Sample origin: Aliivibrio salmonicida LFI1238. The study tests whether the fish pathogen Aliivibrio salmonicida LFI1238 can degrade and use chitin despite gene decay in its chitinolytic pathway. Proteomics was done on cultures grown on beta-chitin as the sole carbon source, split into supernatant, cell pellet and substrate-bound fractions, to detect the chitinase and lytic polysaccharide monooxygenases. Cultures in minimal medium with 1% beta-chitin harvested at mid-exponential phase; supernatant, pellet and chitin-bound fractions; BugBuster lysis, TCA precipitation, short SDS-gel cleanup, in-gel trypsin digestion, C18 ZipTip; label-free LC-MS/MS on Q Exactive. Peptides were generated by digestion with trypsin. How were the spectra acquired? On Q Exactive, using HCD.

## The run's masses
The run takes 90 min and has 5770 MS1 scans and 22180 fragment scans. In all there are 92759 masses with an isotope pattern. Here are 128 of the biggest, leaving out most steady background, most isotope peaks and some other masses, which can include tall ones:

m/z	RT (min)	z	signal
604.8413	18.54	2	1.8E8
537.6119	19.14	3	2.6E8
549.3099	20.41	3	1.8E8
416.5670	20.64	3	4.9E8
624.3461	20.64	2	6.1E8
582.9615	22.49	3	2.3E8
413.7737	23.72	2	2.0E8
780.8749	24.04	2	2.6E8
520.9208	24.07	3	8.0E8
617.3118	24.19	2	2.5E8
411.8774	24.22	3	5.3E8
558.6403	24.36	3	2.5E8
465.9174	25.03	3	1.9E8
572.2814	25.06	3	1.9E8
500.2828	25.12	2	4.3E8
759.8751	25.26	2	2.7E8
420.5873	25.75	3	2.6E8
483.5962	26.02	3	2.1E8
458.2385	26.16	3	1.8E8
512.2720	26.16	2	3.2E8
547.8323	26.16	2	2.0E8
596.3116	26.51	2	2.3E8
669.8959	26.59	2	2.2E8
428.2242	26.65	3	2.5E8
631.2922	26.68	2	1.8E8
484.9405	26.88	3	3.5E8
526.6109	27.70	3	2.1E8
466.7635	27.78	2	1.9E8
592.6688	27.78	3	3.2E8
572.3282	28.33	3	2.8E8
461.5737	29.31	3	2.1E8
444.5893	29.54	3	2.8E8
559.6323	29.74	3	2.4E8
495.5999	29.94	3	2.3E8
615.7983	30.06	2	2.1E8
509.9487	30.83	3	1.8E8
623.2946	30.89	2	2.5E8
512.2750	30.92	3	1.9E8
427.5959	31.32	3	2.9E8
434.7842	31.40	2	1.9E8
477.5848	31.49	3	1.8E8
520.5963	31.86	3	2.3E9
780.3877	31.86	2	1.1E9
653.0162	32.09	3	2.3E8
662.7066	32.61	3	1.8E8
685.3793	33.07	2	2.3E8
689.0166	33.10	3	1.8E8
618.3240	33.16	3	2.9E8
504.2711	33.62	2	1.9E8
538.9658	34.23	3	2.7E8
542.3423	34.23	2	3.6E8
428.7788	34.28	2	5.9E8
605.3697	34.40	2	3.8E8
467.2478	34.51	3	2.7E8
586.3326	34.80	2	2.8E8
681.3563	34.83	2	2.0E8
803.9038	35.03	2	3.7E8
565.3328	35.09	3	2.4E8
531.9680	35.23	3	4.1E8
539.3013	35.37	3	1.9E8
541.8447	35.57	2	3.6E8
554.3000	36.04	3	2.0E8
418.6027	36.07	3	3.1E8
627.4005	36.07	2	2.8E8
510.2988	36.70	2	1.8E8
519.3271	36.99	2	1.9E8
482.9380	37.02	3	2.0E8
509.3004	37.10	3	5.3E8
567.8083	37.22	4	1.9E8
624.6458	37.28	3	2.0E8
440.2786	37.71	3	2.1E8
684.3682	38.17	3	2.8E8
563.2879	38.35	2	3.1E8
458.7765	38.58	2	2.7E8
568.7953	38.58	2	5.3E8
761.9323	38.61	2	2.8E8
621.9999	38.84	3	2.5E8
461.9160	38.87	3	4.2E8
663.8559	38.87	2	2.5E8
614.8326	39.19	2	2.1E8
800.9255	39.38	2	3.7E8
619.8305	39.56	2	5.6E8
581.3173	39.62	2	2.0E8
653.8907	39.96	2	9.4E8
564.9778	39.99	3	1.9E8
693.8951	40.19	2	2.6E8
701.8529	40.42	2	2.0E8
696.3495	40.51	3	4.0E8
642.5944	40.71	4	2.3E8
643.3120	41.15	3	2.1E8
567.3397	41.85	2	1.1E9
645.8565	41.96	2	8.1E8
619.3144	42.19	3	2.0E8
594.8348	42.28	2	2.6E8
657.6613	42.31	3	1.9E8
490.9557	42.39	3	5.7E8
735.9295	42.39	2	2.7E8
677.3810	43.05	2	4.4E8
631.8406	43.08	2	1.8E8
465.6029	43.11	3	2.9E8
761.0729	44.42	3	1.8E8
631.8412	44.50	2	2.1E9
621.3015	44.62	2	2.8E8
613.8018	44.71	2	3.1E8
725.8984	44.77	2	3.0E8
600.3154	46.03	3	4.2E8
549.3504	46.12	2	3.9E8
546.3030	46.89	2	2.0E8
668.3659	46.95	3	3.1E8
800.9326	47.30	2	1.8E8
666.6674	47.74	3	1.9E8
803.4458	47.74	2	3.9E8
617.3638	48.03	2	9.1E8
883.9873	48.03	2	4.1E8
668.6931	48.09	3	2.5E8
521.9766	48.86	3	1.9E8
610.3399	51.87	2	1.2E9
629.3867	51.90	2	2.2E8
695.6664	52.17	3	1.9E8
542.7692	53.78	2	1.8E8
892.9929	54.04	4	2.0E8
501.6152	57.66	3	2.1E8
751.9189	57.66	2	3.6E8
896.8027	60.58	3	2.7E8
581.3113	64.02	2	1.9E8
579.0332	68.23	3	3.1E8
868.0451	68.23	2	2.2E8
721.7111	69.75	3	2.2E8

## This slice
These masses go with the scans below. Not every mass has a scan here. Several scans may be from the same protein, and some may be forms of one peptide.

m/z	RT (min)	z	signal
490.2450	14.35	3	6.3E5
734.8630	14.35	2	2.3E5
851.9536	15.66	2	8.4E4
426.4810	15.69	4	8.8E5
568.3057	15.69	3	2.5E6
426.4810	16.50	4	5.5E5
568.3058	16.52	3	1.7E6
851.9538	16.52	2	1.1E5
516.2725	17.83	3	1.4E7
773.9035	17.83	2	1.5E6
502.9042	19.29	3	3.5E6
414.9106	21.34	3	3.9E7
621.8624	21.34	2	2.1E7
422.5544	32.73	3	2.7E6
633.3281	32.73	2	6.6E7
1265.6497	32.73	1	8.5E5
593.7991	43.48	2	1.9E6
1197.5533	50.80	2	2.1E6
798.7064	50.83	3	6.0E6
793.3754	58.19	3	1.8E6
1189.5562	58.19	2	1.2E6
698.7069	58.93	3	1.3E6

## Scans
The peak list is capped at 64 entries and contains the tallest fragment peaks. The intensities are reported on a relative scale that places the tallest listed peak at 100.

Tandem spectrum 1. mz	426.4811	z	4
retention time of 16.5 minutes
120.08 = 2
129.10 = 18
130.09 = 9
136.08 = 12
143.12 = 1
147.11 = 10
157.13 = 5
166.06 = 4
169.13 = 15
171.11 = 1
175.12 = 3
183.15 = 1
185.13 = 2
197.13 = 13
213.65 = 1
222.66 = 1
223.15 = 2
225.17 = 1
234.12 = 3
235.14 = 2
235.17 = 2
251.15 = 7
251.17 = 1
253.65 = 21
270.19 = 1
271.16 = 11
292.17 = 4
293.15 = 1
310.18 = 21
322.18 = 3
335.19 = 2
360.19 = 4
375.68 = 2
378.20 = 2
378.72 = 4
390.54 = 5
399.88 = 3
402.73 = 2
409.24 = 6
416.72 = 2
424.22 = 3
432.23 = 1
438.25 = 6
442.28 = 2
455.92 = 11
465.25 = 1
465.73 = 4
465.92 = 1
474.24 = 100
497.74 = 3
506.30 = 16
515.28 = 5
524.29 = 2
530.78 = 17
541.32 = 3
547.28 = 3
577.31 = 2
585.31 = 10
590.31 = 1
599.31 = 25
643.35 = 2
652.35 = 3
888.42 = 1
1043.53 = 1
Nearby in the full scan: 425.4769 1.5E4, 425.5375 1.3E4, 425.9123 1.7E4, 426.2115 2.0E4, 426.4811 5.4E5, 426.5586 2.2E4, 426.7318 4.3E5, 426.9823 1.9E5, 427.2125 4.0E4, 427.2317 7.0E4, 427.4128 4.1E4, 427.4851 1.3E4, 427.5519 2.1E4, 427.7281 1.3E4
Explained peaks: 147.11: y1 +K; 310.18: y2 +Y; 409.24: y3 +V; 506.30: y4 +P; 253.65: y4(2+); 643.35: y5 +H; 322.18: y5(2+); 378.72: y6(2+) +I; 270.19: b2 +RL; 213.65: b3(2+) +R; 541.32: b4 +D; 271.16: b4(2+); 335.19: b5(2+) +Q; 416.72: b6(2+) +Y; 474.24: b7(2+) +D; 530.78: b8(2+) +I; 599.31: b9(2+) +H; 399.88: b9(3+); 432.23: b10(3+) +P; 465.25: b11(3+) +V; 129.10: y1-18; 130.09: y1-17; 292.17: y2-18; 293.15: y2-17; 524.29: b4-17; 652.35: b5-17; 465.73: b7-17(2+); 1043.53: b8-17; 590.31: b9-18(2+); 169.13: internal PV-28; 197.13: internal PV; 223.15: internal IH-28; 251.15: internal IH; 360.19: internal PVY; 136.08: immonium Y
Possible peptides:
  RLRDQYDIHPVYK: very high, 99%
Source protein: Carbamoyl phosphate synthase large chain (carB, B6END0)

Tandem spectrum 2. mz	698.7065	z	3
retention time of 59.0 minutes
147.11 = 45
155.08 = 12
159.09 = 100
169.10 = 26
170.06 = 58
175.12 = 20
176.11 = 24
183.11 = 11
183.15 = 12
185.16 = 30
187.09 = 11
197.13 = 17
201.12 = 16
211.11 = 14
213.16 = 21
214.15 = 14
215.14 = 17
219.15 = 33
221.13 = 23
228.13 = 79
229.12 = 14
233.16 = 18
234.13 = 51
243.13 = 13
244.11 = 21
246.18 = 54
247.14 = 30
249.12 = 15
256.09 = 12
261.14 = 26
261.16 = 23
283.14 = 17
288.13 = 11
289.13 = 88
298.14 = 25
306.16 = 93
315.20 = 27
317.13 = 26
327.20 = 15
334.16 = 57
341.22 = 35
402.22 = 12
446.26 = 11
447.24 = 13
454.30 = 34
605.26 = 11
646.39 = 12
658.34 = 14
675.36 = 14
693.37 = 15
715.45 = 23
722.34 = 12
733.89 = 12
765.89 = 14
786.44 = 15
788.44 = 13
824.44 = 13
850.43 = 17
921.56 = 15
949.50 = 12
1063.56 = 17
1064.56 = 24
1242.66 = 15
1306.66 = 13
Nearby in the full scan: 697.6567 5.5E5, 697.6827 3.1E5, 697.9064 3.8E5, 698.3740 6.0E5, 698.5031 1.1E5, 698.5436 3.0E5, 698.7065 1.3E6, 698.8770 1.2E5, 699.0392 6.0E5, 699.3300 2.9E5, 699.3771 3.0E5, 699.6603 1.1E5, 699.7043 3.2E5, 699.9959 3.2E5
Explained peaks: 147.11: y1 +K; 246.18: y2 +V; 446.26: y4 +AE; 722.34: y6 +M(ox)E; 850.43: y7 +K; 949.50: y8 +V; 1306.66: y11 +EDL; 334.16: b2 +WF; 447.24: b3 +L; 658.34: y6-64; 786.44: y7-64; 1242.66: y11-64; 765.89: y13-17(2+); 306.16: a2; 341.22: internal LVQ; 454.30: internal LVQI; 159.09: immonium W
Possible peptides:
  WFLVQIEDLVKM(ox)EAEVK with an M+1 precursor: high, 95%
Source protein: Carbamoyl phosphate synthase large chain (carB, B6END0)

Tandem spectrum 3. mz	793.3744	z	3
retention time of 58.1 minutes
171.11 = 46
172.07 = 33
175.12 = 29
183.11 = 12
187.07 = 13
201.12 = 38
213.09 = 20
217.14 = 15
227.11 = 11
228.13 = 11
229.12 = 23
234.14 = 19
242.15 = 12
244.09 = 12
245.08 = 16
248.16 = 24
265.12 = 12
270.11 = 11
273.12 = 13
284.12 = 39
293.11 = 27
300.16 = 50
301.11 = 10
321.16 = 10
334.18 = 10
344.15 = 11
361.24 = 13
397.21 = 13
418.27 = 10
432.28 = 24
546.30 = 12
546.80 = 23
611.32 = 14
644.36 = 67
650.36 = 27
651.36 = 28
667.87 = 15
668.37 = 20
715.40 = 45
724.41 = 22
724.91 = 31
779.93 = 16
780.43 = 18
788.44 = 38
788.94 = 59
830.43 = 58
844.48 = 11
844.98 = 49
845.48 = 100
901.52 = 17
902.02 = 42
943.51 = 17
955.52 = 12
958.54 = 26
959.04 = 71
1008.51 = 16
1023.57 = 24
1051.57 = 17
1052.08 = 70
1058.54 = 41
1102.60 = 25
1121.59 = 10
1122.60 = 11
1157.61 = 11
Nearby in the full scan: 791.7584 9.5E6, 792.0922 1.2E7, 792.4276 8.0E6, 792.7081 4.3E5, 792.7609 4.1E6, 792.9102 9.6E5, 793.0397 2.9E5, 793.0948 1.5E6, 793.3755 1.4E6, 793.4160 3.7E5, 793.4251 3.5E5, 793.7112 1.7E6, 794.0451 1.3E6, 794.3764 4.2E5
Explained peaks: 248.16: y2 +TK; 361.24: y3 +L; 432.28: y4 +A; 644.36: y6 +PD; 715.40: y7 +A; 830.43: y8 +D; 943.51: y9 +L; 1058.54: y10 +D; 1157.61: y11 +V; 171.11: b2 +GL; 300.16: b3 +E; 228.13: internal VGA; 244.09: internal GAD; 284.12: internal DAP; 301.11: internal GADG; 344.15: internal DLD; 397.21: internal LDAP
Possible peptides:
  GLEVGADGFDEMVDLDAPDALTK: very high, 99%
Source protein: Carbamoyl phosphate synthase large chain (carB, B6END0)

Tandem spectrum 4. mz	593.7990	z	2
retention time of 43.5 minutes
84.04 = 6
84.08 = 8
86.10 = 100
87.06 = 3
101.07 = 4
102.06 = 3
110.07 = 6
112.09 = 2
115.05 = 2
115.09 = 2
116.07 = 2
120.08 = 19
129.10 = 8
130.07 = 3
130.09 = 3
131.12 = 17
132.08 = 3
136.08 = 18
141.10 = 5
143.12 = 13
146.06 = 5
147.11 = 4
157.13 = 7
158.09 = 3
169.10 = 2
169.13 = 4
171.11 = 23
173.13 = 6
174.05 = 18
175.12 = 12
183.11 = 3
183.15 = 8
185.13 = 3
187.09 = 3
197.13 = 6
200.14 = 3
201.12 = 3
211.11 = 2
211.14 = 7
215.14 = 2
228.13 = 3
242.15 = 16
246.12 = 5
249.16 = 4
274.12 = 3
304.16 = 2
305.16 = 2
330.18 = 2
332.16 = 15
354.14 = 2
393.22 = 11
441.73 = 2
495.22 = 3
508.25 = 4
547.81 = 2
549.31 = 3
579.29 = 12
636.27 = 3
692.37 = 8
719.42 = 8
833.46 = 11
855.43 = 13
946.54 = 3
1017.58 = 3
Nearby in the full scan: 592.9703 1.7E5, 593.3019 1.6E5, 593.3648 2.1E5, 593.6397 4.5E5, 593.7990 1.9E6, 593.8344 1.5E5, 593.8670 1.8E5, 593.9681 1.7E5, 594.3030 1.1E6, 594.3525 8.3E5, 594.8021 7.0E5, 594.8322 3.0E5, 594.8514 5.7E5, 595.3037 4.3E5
Explained peaks: 175.12: y1 +R; 393.22: y3 +AF; 508.25: y4 +D; 579.29: y5 +A; 692.37: y6 +I; 855.43: y7 +Y; 332.16: b2 +IW(diox); 495.22: b3 +Y; 158.09: y1-17; 305.16: y2-17; 304.16: a2; 157.13: internal IA-28; 185.13: internal IA; 86.10: immonium L/I; 112.09: immonium R-17; 120.08: immonium F; 136.08: immonium Y
Possible peptides:
  IW(diox)YIADAFR: high, 90%
Source protein: Carbamoyl phosphate synthase large chain (carB, B6END0)

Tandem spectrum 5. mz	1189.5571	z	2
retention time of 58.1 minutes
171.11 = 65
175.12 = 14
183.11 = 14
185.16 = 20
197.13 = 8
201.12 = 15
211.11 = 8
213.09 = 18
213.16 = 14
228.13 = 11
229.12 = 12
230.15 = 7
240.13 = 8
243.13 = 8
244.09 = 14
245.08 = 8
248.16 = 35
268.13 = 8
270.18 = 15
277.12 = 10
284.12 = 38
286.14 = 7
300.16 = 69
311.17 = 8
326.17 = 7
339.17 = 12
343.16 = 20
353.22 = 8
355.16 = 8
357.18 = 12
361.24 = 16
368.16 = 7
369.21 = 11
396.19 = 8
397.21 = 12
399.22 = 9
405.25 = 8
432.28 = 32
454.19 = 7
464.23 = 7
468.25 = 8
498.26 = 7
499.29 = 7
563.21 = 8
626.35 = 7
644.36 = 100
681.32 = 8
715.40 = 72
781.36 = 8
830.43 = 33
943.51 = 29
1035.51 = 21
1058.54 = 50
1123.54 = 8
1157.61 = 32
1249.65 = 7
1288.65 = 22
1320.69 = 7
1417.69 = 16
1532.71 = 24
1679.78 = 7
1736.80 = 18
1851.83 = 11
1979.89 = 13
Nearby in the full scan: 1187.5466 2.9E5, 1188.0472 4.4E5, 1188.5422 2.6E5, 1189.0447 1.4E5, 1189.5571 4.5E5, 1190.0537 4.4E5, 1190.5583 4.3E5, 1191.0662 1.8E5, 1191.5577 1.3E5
The same neutral mass as scan 3, at another charge and at about the same time. The peaks in common include scan 3's y3, y4, y6, y7, y8, y9, y10 and y11.
Explained peaks: 248.16: y2 +TK; 361.24: y3 +L; 432.28: y4 +A; 644.36: y6 +PD; 715.40: y7 +A; 830.43: y8 +D; 943.51: y9 +L; 1058.54: y10 +D; 1157.61: y11 +V; 1288.65: y12 +M; 1417.69: y13 +E; 1532.71: y14 +D; 1679.78: y15 +F; 1736.80: y16 +G; 1851.83: y17 +D; 1979.89: y19 +GA; 171.11: b2 +GL; 300.16: b3 +E; 399.22: b4 +V; 230.15: y2-18; 626.35: y6-18; 681.32: b8-18; 201.12: internal EV-28; 211.11: internal EV-18; 213.09: internal PD; 228.13: internal VGA; 229.12: internal EV; 243.13: internal LE; 244.09: internal GAD; 245.08: internal DE; 268.13: internal EVG-18; 284.12: internal DAP; 286.14: internal EVG; 343.16: internal VGAD; 355.16: internal APDA; 357.18: internal EVGA; 397.21: internal LDAP; 498.26: internal PDALT
Possible peptides:
  GLEVGADGFDEMVDLDAPDALTK: very high, 99%
Source protein: Carbamoyl phosphate synthase large chain (carB, B6END0)

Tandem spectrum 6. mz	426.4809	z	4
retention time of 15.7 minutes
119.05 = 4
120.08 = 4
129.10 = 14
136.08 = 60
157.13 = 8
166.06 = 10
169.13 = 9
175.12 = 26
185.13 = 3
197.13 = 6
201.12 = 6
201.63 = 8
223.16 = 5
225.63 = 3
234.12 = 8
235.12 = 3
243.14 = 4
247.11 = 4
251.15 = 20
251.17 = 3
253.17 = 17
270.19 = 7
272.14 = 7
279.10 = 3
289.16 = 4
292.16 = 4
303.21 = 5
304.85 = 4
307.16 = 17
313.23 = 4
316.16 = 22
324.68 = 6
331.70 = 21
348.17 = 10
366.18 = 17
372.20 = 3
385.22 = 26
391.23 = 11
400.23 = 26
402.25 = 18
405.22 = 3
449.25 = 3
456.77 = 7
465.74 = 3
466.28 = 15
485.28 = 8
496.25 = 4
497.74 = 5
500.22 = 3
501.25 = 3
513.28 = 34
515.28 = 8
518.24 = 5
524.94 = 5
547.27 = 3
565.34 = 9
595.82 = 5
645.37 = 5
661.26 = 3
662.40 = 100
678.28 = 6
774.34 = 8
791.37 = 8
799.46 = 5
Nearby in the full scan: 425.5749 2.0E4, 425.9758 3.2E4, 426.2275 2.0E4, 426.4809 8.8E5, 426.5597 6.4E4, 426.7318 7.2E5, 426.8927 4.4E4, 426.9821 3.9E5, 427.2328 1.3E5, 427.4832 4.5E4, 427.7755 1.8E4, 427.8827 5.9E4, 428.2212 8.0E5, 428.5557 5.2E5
Explained peaks: 175.12: y1 +R; 303.21: y2 +K; 466.28: y3 +Y; 565.34: y4 +V; 662.40: y5 +P; 331.70: y5(2+); 799.46: y6 +H; 400.23: y6(2+); 456.77: y7(2+) +I; 304.85: y7(3+); 595.82: y9(2+) +YD; 270.19: b2 +LR; 385.22: b3 +D; 513.28: b4 +Q; 791.37: b6 +YD; 449.25: y3-17; 645.37: y5-17; 253.17: b2-17; 496.25: b4-17; 774.34: b6-17; 485.28: a4; 169.13: internal PV-28; 197.13: internal PV; 223.16: internal IH-28; 235.12: internal HP; 251.15: internal IH; 272.14: internal RD; 279.10: internal YD; 292.16: internal YK; 366.18: internal DIH; 136.08: immonium Y
Possible peptides:
  LRDQYDIHPVYKR: very high, 99%
Source protein: Carbamoyl phosphate synthase large chain (carB, B6END0)

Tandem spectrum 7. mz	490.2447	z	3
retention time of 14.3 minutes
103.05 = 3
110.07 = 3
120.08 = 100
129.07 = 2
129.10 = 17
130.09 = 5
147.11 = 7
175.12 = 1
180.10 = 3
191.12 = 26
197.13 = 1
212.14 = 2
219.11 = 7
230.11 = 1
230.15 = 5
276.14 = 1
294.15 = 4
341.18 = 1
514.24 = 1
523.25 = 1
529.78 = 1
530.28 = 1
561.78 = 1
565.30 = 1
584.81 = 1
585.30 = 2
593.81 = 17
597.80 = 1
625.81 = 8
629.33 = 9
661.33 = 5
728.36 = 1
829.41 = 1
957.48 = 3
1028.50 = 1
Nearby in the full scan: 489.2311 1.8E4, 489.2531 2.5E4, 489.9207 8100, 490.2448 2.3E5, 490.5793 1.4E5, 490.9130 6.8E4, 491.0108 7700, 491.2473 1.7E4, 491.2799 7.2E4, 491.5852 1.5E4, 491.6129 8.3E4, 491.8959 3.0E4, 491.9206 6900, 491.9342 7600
Explained peaks: 147.11: y1 +K; 294.15: y2 +M(ox); 523.25: y4 +TQ; 561.78: y9(2+); 625.81: y11(2+) +GA; 661.33: y12(2+) +A; 219.11: b2 +FA; 276.14: b3 +G; 129.10: y1-18; 130.09: y1-17; 230.15: y2-64; 529.78: y9-64(2+); 593.81: y11-64(2+); 629.33: y12-64(2+); 191.12: a2; 129.07: internal AG; 230.11: internal TQ; 120.08: immonium F
Possible peptides:
  FAGANDRLTTQM(ox)K: very high, 99%
Source protein: Carbamoyl phosphate synthase large chain (carB, B6END0)

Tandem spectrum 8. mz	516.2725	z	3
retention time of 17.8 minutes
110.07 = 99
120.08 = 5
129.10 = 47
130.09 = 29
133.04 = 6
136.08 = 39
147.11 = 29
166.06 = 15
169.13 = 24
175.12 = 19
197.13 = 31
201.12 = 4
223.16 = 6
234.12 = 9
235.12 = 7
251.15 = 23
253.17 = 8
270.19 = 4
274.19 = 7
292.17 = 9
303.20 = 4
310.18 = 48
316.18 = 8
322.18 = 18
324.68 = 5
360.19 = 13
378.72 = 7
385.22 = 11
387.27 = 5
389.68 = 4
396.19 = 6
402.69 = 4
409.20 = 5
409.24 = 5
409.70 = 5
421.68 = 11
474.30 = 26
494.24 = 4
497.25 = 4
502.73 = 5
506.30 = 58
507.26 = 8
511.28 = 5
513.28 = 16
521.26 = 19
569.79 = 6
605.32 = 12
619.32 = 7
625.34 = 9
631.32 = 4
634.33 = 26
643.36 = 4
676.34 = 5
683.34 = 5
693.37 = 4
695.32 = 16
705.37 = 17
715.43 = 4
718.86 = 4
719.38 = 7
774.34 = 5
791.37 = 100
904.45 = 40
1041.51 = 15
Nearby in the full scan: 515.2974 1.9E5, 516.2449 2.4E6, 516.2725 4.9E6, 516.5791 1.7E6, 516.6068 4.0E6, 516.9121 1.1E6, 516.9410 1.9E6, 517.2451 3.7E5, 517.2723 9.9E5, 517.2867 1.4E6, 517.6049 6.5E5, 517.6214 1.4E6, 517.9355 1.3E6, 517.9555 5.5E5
Against scan 6, the neutral mass is about 156.10 Da lighter. Recurring here: scan 6's b2, b3, b4 and b6. Shifted by that mass: scan 6's y2 to 147.11 (y1 here), y3 to 310.18 (y2 here), y4 to 409.24 (y3 here), y5 to 506.30 (y4 here), y6 to 643.36 (y5 here).
Explained peaks: 147.11: y1 +K; 310.18: y2 +Y; 409.24: y3 +V; 506.30: y4 +P; 643.36: y5 +H; 322.18: y5(2+); 378.72: y6(2+) +I; 270.19: b2 +LR; 385.22: b3 +D; 513.28: b4 +Q; 676.34: b5 +Y; 791.37: b6 +D; 396.19: b6(2+); 904.45: b7 +I; 1041.51: b8 +H; 521.26: b8(2+); 569.79: b9(2+) +P; 619.32: b10(2+) +V; 129.10: y1-18; 130.09: y1-17; 292.17: y2-18; 253.17: b2-17; 774.34: b6-17; 169.13: internal PV-28; 197.13: internal PV; 223.16: internal IH-28; 235.12: internal HP; 251.15: internal IH; 360.19: internal PVY; 497.25: internal HPVY; 110.07: immonium H; 136.08: immonium Y
Possible peptides:
  LRDQYDIHPVYK: very high, 99%
Source protein: Carbamoyl phosphate synthase large chain (carB, B6END0)
Another precursor seems to contribute: KAM(ox)FSNM(ox)AC(cam)SLVR (3+, m/z 516.24): 175.12: y1; 274.19: y2; 387.27: y3; 474.30: y4; 494.24: b4; 634.33: y5; 695.32: b6; 705.37: y6

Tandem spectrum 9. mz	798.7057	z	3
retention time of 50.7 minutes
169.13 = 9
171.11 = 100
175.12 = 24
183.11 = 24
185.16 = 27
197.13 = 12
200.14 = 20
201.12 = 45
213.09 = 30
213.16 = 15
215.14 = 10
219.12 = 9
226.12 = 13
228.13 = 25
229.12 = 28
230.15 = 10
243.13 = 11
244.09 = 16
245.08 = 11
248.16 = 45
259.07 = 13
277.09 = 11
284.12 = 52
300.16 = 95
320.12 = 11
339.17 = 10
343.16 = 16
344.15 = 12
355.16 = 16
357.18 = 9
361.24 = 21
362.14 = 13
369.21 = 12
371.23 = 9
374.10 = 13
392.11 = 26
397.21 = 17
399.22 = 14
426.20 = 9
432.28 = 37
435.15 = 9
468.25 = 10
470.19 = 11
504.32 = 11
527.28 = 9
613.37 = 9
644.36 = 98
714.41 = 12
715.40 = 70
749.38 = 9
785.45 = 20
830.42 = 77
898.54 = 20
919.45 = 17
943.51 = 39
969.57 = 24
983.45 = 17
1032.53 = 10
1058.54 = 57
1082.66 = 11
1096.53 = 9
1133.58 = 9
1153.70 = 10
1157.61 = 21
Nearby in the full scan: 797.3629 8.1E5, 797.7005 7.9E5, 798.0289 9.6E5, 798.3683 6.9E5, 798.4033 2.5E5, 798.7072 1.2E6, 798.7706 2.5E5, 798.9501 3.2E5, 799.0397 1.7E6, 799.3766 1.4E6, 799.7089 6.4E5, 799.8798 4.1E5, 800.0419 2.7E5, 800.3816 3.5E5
Relative to scan 3, this peptide measures about 15.99 Da heavier. Recurring here: scan 3's y3, y4, y6, y7, y8, y9, y10 and y11.
Explained peaks: 248.16: y2 +TK; 361.24: y3 +L; 432.28: y4 +A; 644.36: y6 +PD; 715.40: y7 +A; 830.42: y8 +D; 943.51: y9 +L; 1058.54: y10 +D; 1157.61: y11 +V; 171.11: b2 +GL; 300.16: b3 +E; 399.22: b4 +V; 527.28: b6 +GA; 230.15: y2-18; 371.23: a4; 197.13: internal LT-18; 201.12: internal EV-28; 213.09: internal PD; 215.14: internal LT; 228.13: internal VGA; 229.12: internal EV; 243.13: internal LE; 244.09: internal GAD; 245.08: internal DE; 259.07: internal EM(ox)-18; 277.09: internal EM(ox); 284.12: internal DAP; 320.12: internal DGF; 343.16: internal VGAD; 344.15: internal DLD; 355.16: internal APDA; 357.18: internal EVGA; 362.14: internal M(ox)VD; 374.10: internal DEM(ox)-18; 392.11: internal DEM(ox); 397.21: internal LDAP; 435.15: internal DGFD
Possible peptides:
  GLEVGADGFDEM(ox)VDLDAPDALTK: very high, 99%
Source protein: Carbamoyl phosphate synthase large chain (carB, B6END0)
Another precursor seems to contribute: EAATAALAIATPLLDR (2+, m/z 798.95): 175.12: y1; 613.37: y5; 714.41: y6; 785.45: y7; 898.54: y8; 969.57: y9; 1082.66: y10; 1153.70: y11

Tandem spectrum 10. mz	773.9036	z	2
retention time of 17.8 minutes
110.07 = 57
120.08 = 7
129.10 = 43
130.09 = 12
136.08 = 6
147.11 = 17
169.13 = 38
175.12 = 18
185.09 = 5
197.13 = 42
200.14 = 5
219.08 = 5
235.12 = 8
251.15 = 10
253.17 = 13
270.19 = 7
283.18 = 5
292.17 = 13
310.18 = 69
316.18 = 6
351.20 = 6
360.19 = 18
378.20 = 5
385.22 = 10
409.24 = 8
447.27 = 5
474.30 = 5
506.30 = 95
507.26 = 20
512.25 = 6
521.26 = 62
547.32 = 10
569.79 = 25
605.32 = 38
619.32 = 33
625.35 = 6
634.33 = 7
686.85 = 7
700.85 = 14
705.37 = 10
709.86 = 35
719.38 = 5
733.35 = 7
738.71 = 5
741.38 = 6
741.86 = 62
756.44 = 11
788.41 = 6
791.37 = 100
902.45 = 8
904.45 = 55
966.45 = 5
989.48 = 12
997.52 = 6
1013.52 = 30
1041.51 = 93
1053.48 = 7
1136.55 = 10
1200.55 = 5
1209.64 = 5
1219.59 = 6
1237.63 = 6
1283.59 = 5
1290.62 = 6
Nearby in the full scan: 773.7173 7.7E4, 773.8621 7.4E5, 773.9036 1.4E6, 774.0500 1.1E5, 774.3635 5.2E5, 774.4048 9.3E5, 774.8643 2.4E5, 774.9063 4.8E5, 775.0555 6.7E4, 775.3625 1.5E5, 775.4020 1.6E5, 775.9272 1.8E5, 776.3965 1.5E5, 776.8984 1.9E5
The same neutral mass as scan 8, at another charge and at about the same time. Recurring here: scan 8's b8, b8(2+), b9(2+), b10(2+), y1, y2, y3 and y4.
Explained peaks: 147.11: y1 +K; 310.18: y2 +Y; 409.24: y3 +V; 506.30: y4 +P; 756.44: y6 +IH; 270.19: b2 +LR; 385.22: b3 +D; 791.37: b6 +QYD; 904.45: b7 +I; 1041.51: b8 +H; 521.26: b8(2+); 569.79: b9(2+) +P; 1237.63: b10 +V; 619.32: b10(2+); 700.85: b11(2+) +Y; 129.10: y1-18; 130.09: y1-17; 292.17: y2-18; 253.17: b2-17; 512.25: b8-18(2+); 1013.52: a8; 1209.64: a10; 169.13: internal PV-28; 197.13: internal PV; 235.12: internal HP; 251.15: internal IH; 360.19: internal PVY; 447.27: internal IHPV; 110.07: immonium H; 136.08: immonium Y
Possible peptides:
  LRDQYDIHPVYK: very high, 99%
Source protein: Carbamoyl phosphate synthase large chain (carB, B6END0)
Another precursor seems to contribute: KAM(ox)FSNM(ox)AC(cam)SLVR (2+, m/z 773.86): 175.12: y1; 200.14: b2; 474.30: y4; 634.33: y5; 705.37: y6; 966.45: y8; 1053.48: y9; 1200.55: y10

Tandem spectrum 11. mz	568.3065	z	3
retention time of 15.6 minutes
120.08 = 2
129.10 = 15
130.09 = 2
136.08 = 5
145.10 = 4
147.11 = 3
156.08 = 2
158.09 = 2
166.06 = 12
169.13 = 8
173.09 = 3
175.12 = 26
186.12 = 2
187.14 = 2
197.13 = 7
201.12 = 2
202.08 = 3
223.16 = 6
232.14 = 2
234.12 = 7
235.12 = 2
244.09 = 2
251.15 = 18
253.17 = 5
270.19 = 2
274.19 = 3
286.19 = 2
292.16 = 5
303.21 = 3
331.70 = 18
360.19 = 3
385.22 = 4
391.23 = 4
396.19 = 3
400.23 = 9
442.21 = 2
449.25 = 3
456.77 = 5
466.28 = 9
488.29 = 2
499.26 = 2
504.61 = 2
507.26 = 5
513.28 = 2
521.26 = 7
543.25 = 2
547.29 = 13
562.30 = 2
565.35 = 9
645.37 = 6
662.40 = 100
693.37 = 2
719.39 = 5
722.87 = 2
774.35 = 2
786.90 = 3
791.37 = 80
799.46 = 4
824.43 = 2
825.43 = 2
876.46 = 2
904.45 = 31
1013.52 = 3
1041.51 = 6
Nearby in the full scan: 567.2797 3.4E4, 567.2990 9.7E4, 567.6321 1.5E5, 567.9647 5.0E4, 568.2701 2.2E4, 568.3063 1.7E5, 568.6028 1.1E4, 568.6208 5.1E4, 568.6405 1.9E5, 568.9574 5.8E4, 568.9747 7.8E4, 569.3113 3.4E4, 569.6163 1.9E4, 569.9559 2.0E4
Same neutral mass as scan 6, at another charge and at about the same time. The peaks in common include that scan's y2, y3, y4, y5, y5(2+), y6, y6(2+) and y7(2+).
Explained peaks: 175.12: y1 +R; 303.21: y2 +K; 466.28: y3 +Y; 565.35: y4 +V; 662.40: y5 +P; 331.70: y5(2+); 799.46: y6 +H; 400.23: y6(2+); 456.77: y7(2+) +I; 270.19: b2 +LR; 385.22: b3 +D; 513.28: b4 +Q; 791.37: b6 +YD; 396.19: b6(2+); 904.45: b7 +I; 1041.51: b8 +H; 521.26: b8(2+); 158.09: y1-17; 286.19: y2-17; 449.25: y3-17; 645.37: y5-17; 786.90: y12-17(2+); 253.17: b2-17; 774.35: b6-17; 876.46: a7; 1013.52: a8; 562.30: precursor-18(3+); 169.13: internal PV-28; 197.13: internal PV; 223.16: internal IH-28; 235.12: internal HP; 244.09: internal DQ; 251.15: internal IH; 292.16: internal YK; 360.19: internal PVY; 488.29: internal PVYK; 136.08: immonium Y
Possible peptides:
  LRDQYDIHPVYKR: very high, 99%
Source protein: Carbamoyl phosphate synthase large chain (carB, B6END0)

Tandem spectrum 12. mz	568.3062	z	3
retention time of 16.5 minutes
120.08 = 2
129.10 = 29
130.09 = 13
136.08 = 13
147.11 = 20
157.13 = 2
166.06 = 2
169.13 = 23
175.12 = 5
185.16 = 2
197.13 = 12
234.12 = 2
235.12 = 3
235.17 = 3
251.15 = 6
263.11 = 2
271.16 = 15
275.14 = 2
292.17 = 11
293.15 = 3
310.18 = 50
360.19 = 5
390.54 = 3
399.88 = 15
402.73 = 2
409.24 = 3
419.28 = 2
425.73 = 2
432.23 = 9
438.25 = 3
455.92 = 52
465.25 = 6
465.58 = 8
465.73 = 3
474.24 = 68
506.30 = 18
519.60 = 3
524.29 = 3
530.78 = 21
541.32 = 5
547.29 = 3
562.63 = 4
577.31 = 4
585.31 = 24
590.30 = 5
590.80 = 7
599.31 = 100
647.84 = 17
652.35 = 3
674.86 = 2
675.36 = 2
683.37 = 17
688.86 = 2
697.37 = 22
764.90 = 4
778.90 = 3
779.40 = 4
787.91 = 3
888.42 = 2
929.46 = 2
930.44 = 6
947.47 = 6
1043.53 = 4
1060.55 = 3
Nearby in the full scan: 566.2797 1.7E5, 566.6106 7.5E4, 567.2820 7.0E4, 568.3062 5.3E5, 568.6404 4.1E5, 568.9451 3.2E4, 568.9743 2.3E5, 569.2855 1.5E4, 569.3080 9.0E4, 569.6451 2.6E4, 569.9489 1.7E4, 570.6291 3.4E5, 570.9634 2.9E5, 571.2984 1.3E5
The same neutral mass as scan 1, in a different charge state and at about the same time. Shared peaks include that scan's b4(2+), b7(2+), b8(2+), b9(2+), y1, y2, y3 and y4.
Explained peaks: 147.11: y1 +K; 310.18: y2 +Y; 409.24: y3 +V; 506.30: y4 +P; 541.32: b4; 271.16: b4(2+); 947.47: b7 +QYD; 474.24: b7(2+); 1060.55: b8 +I; 530.78: b8(2+); 599.31: b9(2+) +H; 647.84: b10(2+) +P; 697.37: b11(2+) +V; 778.90: b12(2+) +Y; 129.10: y1-18; 130.09: y1-17; 292.17: y2-18; 293.15: y2-17; 764.90: y12-18(2+); 524.29: b4-17; 652.35: b5-17; 929.46: b7-18; 930.44: b7-17; 465.73: b7-17(2+); 1043.53: b8-17; 590.30: b9-18(2+); 590.80: b9-17(2+); 688.86: b11-17(2+); 562.63: precursor-17(3+); 169.13: internal PV-28; 197.13: internal PV; 235.12: internal HP; 251.15: internal IH; 360.19: internal PVY; 136.08: immonium Y; 779.40: b12(2+) M+1
Possible peptides:
  RLRDQYDIHPVYK: very high, 99%
Source protein: Carbamoyl phosphate synthase large chain (carB, B6END0)

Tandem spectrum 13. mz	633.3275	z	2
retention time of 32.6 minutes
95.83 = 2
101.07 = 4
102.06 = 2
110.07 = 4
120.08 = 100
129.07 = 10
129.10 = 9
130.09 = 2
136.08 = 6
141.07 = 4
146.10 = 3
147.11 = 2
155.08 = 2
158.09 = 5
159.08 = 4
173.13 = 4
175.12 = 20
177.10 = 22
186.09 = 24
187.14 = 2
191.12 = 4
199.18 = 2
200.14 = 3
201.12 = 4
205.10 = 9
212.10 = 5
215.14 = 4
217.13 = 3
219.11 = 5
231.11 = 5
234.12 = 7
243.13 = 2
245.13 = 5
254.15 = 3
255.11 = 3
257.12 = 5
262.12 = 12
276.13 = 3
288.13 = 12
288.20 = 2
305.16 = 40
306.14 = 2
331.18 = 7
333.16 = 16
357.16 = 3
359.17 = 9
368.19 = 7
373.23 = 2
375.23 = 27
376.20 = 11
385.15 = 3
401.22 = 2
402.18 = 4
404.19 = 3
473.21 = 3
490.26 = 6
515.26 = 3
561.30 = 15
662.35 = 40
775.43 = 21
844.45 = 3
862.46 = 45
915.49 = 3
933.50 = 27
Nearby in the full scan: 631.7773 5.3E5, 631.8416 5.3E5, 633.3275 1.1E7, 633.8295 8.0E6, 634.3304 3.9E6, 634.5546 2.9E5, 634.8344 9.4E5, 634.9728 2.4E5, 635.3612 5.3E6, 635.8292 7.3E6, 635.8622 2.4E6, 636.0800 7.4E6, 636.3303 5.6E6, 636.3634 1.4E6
Explained peaks: 175.12: y1 +R; 288.20: y2 +L; 375.23: y3 +S; 490.26: y4 +D; 561.30: y5 +A; 662.35: y6 +T; 775.43: y7 +L; 862.46: y8 +S; 933.50: y9 +A; 129.07: b2 +AG; 186.09: b3 +G; 333.16: b4 +F; 404.19: b5 +A; 844.45: y8-18; 915.49: y9-18; 473.21: b6-18; 101.07: a2; 158.09: a3; 305.16: a4; 376.20: a5; 141.07: internal AS-18; 159.08: internal AS; 173.13: internal SL-28; 177.10: internal GF-28; 187.14: internal LT-28; 191.12: internal FA-28; 201.12: internal SL; 205.10: internal GF; 215.14: internal LT; 219.11: internal FA; 262.12: internal GGF; 276.13: internal GFA; 288.13: internal FAS-18; 306.14: internal FAS; 120.08: immonium F
Possible peptides:
  AGGFASLTADSLR: very high, 99%
Source protein: Carbamoyl phosphate synthase large chain (carB, B6END0)

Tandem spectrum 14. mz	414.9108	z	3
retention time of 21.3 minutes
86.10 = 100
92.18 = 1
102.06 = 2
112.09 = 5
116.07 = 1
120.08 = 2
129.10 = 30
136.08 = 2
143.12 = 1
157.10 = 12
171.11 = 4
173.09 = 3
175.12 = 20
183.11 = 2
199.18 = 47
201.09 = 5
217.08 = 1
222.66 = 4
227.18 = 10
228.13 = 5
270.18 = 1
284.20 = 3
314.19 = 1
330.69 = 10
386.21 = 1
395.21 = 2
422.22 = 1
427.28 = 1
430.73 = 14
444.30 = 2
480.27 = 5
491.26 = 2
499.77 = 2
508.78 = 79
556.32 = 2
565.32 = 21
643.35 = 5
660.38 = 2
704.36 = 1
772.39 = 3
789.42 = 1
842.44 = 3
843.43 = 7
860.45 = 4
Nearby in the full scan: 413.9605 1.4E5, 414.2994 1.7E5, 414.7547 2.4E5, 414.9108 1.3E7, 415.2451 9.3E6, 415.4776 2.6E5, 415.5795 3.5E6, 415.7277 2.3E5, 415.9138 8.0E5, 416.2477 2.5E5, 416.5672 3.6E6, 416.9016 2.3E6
Explained peaks: 175.12: y1 +R; 444.30: y3 +IR; 222.66: y3(2+); 660.38: y5 +SE; 330.69: y5(2+); 789.42: y6 +E; 395.21: y6(2+); 860.45: y7 +A; 430.73: y7(2+); 480.27: y8(2+) +V; 508.78: y9(2+) +G; 565.32: y10(2+) +L; 227.18: b2 +LL; 284.20: b3 +G; 314.19: y2-17; 427.28: y3-17; 556.32: y4-17; 643.35: y5-17; 772.39: y6-17; 386.21: y6-18(2+); 843.43: y7-17; 422.22: y7-17(2+); 499.77: y9-18(2+); 199.18: a2; 129.10: internal GV-28; 143.12: internal LG-28; 157.10: internal GV; 171.11: internal LG; 173.09: internal AE-28; 201.09: internal AE; 217.08: internal ES; 228.13: internal GVA; 270.18: internal LGV; 86.10: immonium L/I; 102.06: immonium E; 112.09: immonium R-17
Possible peptides:
  LLGVAESEIRR: very high, 99%
Source protein: Carbamoyl phosphate synthase large chain (carB, B6END0)

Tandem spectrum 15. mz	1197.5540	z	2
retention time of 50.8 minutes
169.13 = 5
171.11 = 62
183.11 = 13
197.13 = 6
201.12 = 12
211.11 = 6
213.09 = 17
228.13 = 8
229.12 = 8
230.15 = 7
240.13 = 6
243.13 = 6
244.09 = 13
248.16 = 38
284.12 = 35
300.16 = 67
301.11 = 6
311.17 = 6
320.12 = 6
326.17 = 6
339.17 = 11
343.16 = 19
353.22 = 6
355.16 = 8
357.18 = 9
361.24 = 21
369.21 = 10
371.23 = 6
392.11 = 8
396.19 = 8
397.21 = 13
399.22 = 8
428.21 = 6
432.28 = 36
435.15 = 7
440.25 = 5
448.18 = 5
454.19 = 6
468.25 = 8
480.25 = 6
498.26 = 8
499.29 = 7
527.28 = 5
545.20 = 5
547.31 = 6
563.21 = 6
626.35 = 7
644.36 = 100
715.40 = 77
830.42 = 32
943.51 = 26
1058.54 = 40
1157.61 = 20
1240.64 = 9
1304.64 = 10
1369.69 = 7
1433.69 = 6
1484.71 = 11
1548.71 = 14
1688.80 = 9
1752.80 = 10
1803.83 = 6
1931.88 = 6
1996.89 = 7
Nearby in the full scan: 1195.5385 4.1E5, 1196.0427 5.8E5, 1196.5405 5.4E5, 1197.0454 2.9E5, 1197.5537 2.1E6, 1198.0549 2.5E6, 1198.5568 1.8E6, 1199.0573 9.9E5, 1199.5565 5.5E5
Same neutral mass as scan 9, in a different charge state and at about the same time. Shared peaks include that scan's y3, y4, y6, y7, y8, y9, y10 and y11.
Explained peaks: 248.16: y2 +TK; 361.24: y3 +L; 432.28: y4 +A; 547.31: y5 +D; 644.36: y6 +P; 715.40: y7 +A; 830.42: y8 +D; 943.51: y9 +L; 1058.54: y10 +D; 1157.61: y11 +V; 1304.64: y12 +M(ox); 1433.69: y13 +E; 1548.71: y14 +D; 1752.80: y16 +GF; 171.11: b2 +GL; 300.16: b3 +E; 399.22: b4 +V; 527.28: b6 +GA; 230.15: y2-18; 626.35: y6-18; 1240.64: y12-64; 1369.69: y13-64; 1484.71: y14-64; 1688.80: y16-64; 1803.83: y17-64; 1931.88: y19-64; 371.23: a4; 499.29: a6; 201.12: internal EV-28; 211.11: internal EV-18; 213.09: internal PD; 228.13: internal VGA; 229.12: internal EV; 243.13: internal LE; 244.09: internal GAD; 284.12: internal DAP; 301.11: internal GADG; 320.12: internal DGF; 343.16: internal VGAD; 355.16: internal APDA; 357.18: internal EVGA; 392.11: internal DEM(ox); 397.21: internal LDAP; 435.15: internal DGFD; 498.26: internal PDALT
Possible peptides:
  GLEVGADGFDEM(ox)VDLDAPDALTK: very high, 99%
Source protein: Carbamoyl phosphate synthase large chain (carB, B6END0)

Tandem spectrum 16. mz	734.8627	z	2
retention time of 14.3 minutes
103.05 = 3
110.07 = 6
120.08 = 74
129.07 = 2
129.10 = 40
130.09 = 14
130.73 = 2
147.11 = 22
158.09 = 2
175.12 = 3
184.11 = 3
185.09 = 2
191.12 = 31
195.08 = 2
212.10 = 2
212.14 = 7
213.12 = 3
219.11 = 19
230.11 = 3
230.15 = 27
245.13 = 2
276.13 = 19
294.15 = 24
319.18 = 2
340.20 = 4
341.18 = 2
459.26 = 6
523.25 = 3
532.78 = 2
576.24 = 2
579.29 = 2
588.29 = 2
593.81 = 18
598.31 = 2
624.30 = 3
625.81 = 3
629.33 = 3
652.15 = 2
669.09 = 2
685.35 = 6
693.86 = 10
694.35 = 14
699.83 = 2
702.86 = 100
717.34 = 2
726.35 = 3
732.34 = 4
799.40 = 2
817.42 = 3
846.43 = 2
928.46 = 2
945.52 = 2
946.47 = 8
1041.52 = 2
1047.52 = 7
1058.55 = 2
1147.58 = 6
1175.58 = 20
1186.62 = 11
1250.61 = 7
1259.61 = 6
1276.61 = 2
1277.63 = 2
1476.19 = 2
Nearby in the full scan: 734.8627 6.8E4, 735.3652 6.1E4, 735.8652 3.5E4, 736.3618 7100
Same neutral mass as scan 7, at another charge and at about the same time. Shared peaks include that scan's b2, b3, y1, y2, y4 and y11(2+).
Explained peaks: 147.11: y1 +K; 294.15: y2 +M(ox); 523.25: y4 +TQ; 624.30: y5 +T; 1250.61: y11; 625.81: y11(2+); 219.11: b2 +FA; 276.13: b3 +G; 576.24: b6 +AND; 732.34: b7 +R; 946.47: b9 +LT; 1047.52: b10 +T; 1175.58: b11 +Q; 588.29: b11(2+); 129.10: y1-18; 130.09: y1-17; 230.15: y2-64; 459.26: y4-64; 1058.55: y9-64; 1186.62: y11-64; 593.81: y11-64(2+); 928.46: b9-18; 579.29: b11-18(2+); 191.12: a2; 1147.58: a11; 702.86: precursor-64(2+); 726.35: precursor-17(2+); 129.07: internal AG; 212.10: internal TQ-18; 230.11: internal TQ; 120.08: immonium F
Possible peptides:
  FAGANDRLTTQM(ox)K: very high, 99%
Source protein: Carbamoyl phosphate synthase large chain (carB, B6END0)

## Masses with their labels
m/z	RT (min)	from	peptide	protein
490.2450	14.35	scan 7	FAGANDRLTTQM(ox)K	carB
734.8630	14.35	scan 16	FAGANDRLTTQM(ox)K	carB
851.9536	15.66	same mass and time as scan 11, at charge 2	LRDQYDIHPVYKR	carB
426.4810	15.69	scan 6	LRDQYDIHPVYKR	carB
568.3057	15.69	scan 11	LRDQYDIHPVYKR	carB
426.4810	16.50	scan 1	RLRDQYDIHPVYK	carB
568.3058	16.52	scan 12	RLRDQYDIHPVYK	carB
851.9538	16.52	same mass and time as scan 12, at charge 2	RLRDQYDIHPVYK	carB
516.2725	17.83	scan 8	LRDQYDIHPVYK	carB
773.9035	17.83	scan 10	LRDQYDIHPVYK	carB
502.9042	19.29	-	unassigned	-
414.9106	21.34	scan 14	LLGVAESEIRR	carB
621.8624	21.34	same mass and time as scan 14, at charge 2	LLGVAESEIRR	carB
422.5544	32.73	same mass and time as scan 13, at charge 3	AGGFASLTADSLR	carB
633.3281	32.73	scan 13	AGGFASLTADSLR	carB
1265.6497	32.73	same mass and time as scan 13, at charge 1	AGGFASLTADSLR	carB
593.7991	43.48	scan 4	IW(diox)YIADAFR	carB
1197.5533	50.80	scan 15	GLEVGADGFDEM(ox)VDLDAPDALTK	carB
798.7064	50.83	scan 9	GLEVGADGFDEM(ox)VDLDAPDALTK	carB
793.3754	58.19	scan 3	GLEVGADGFDEMVDLDAPDALTK	carB
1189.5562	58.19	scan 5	GLEVGADGFDEMVDLDAPDALTK	carB
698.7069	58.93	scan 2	WFLVQIEDLVKM(ox)EAEVK with an M+1 precursor	carB

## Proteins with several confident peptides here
- Scans 1, 2, 3, 4, 5, 6, 7, 8, 9, 10, 11, 12, 13, 14, 15 and 16: 9 peptides of Carbamoyl phosphate synthase large chain (carB, B6END0). These scans cover residues 367-379, 401-423, 436-444, 461-490 and 505-528 of its 1076 residues.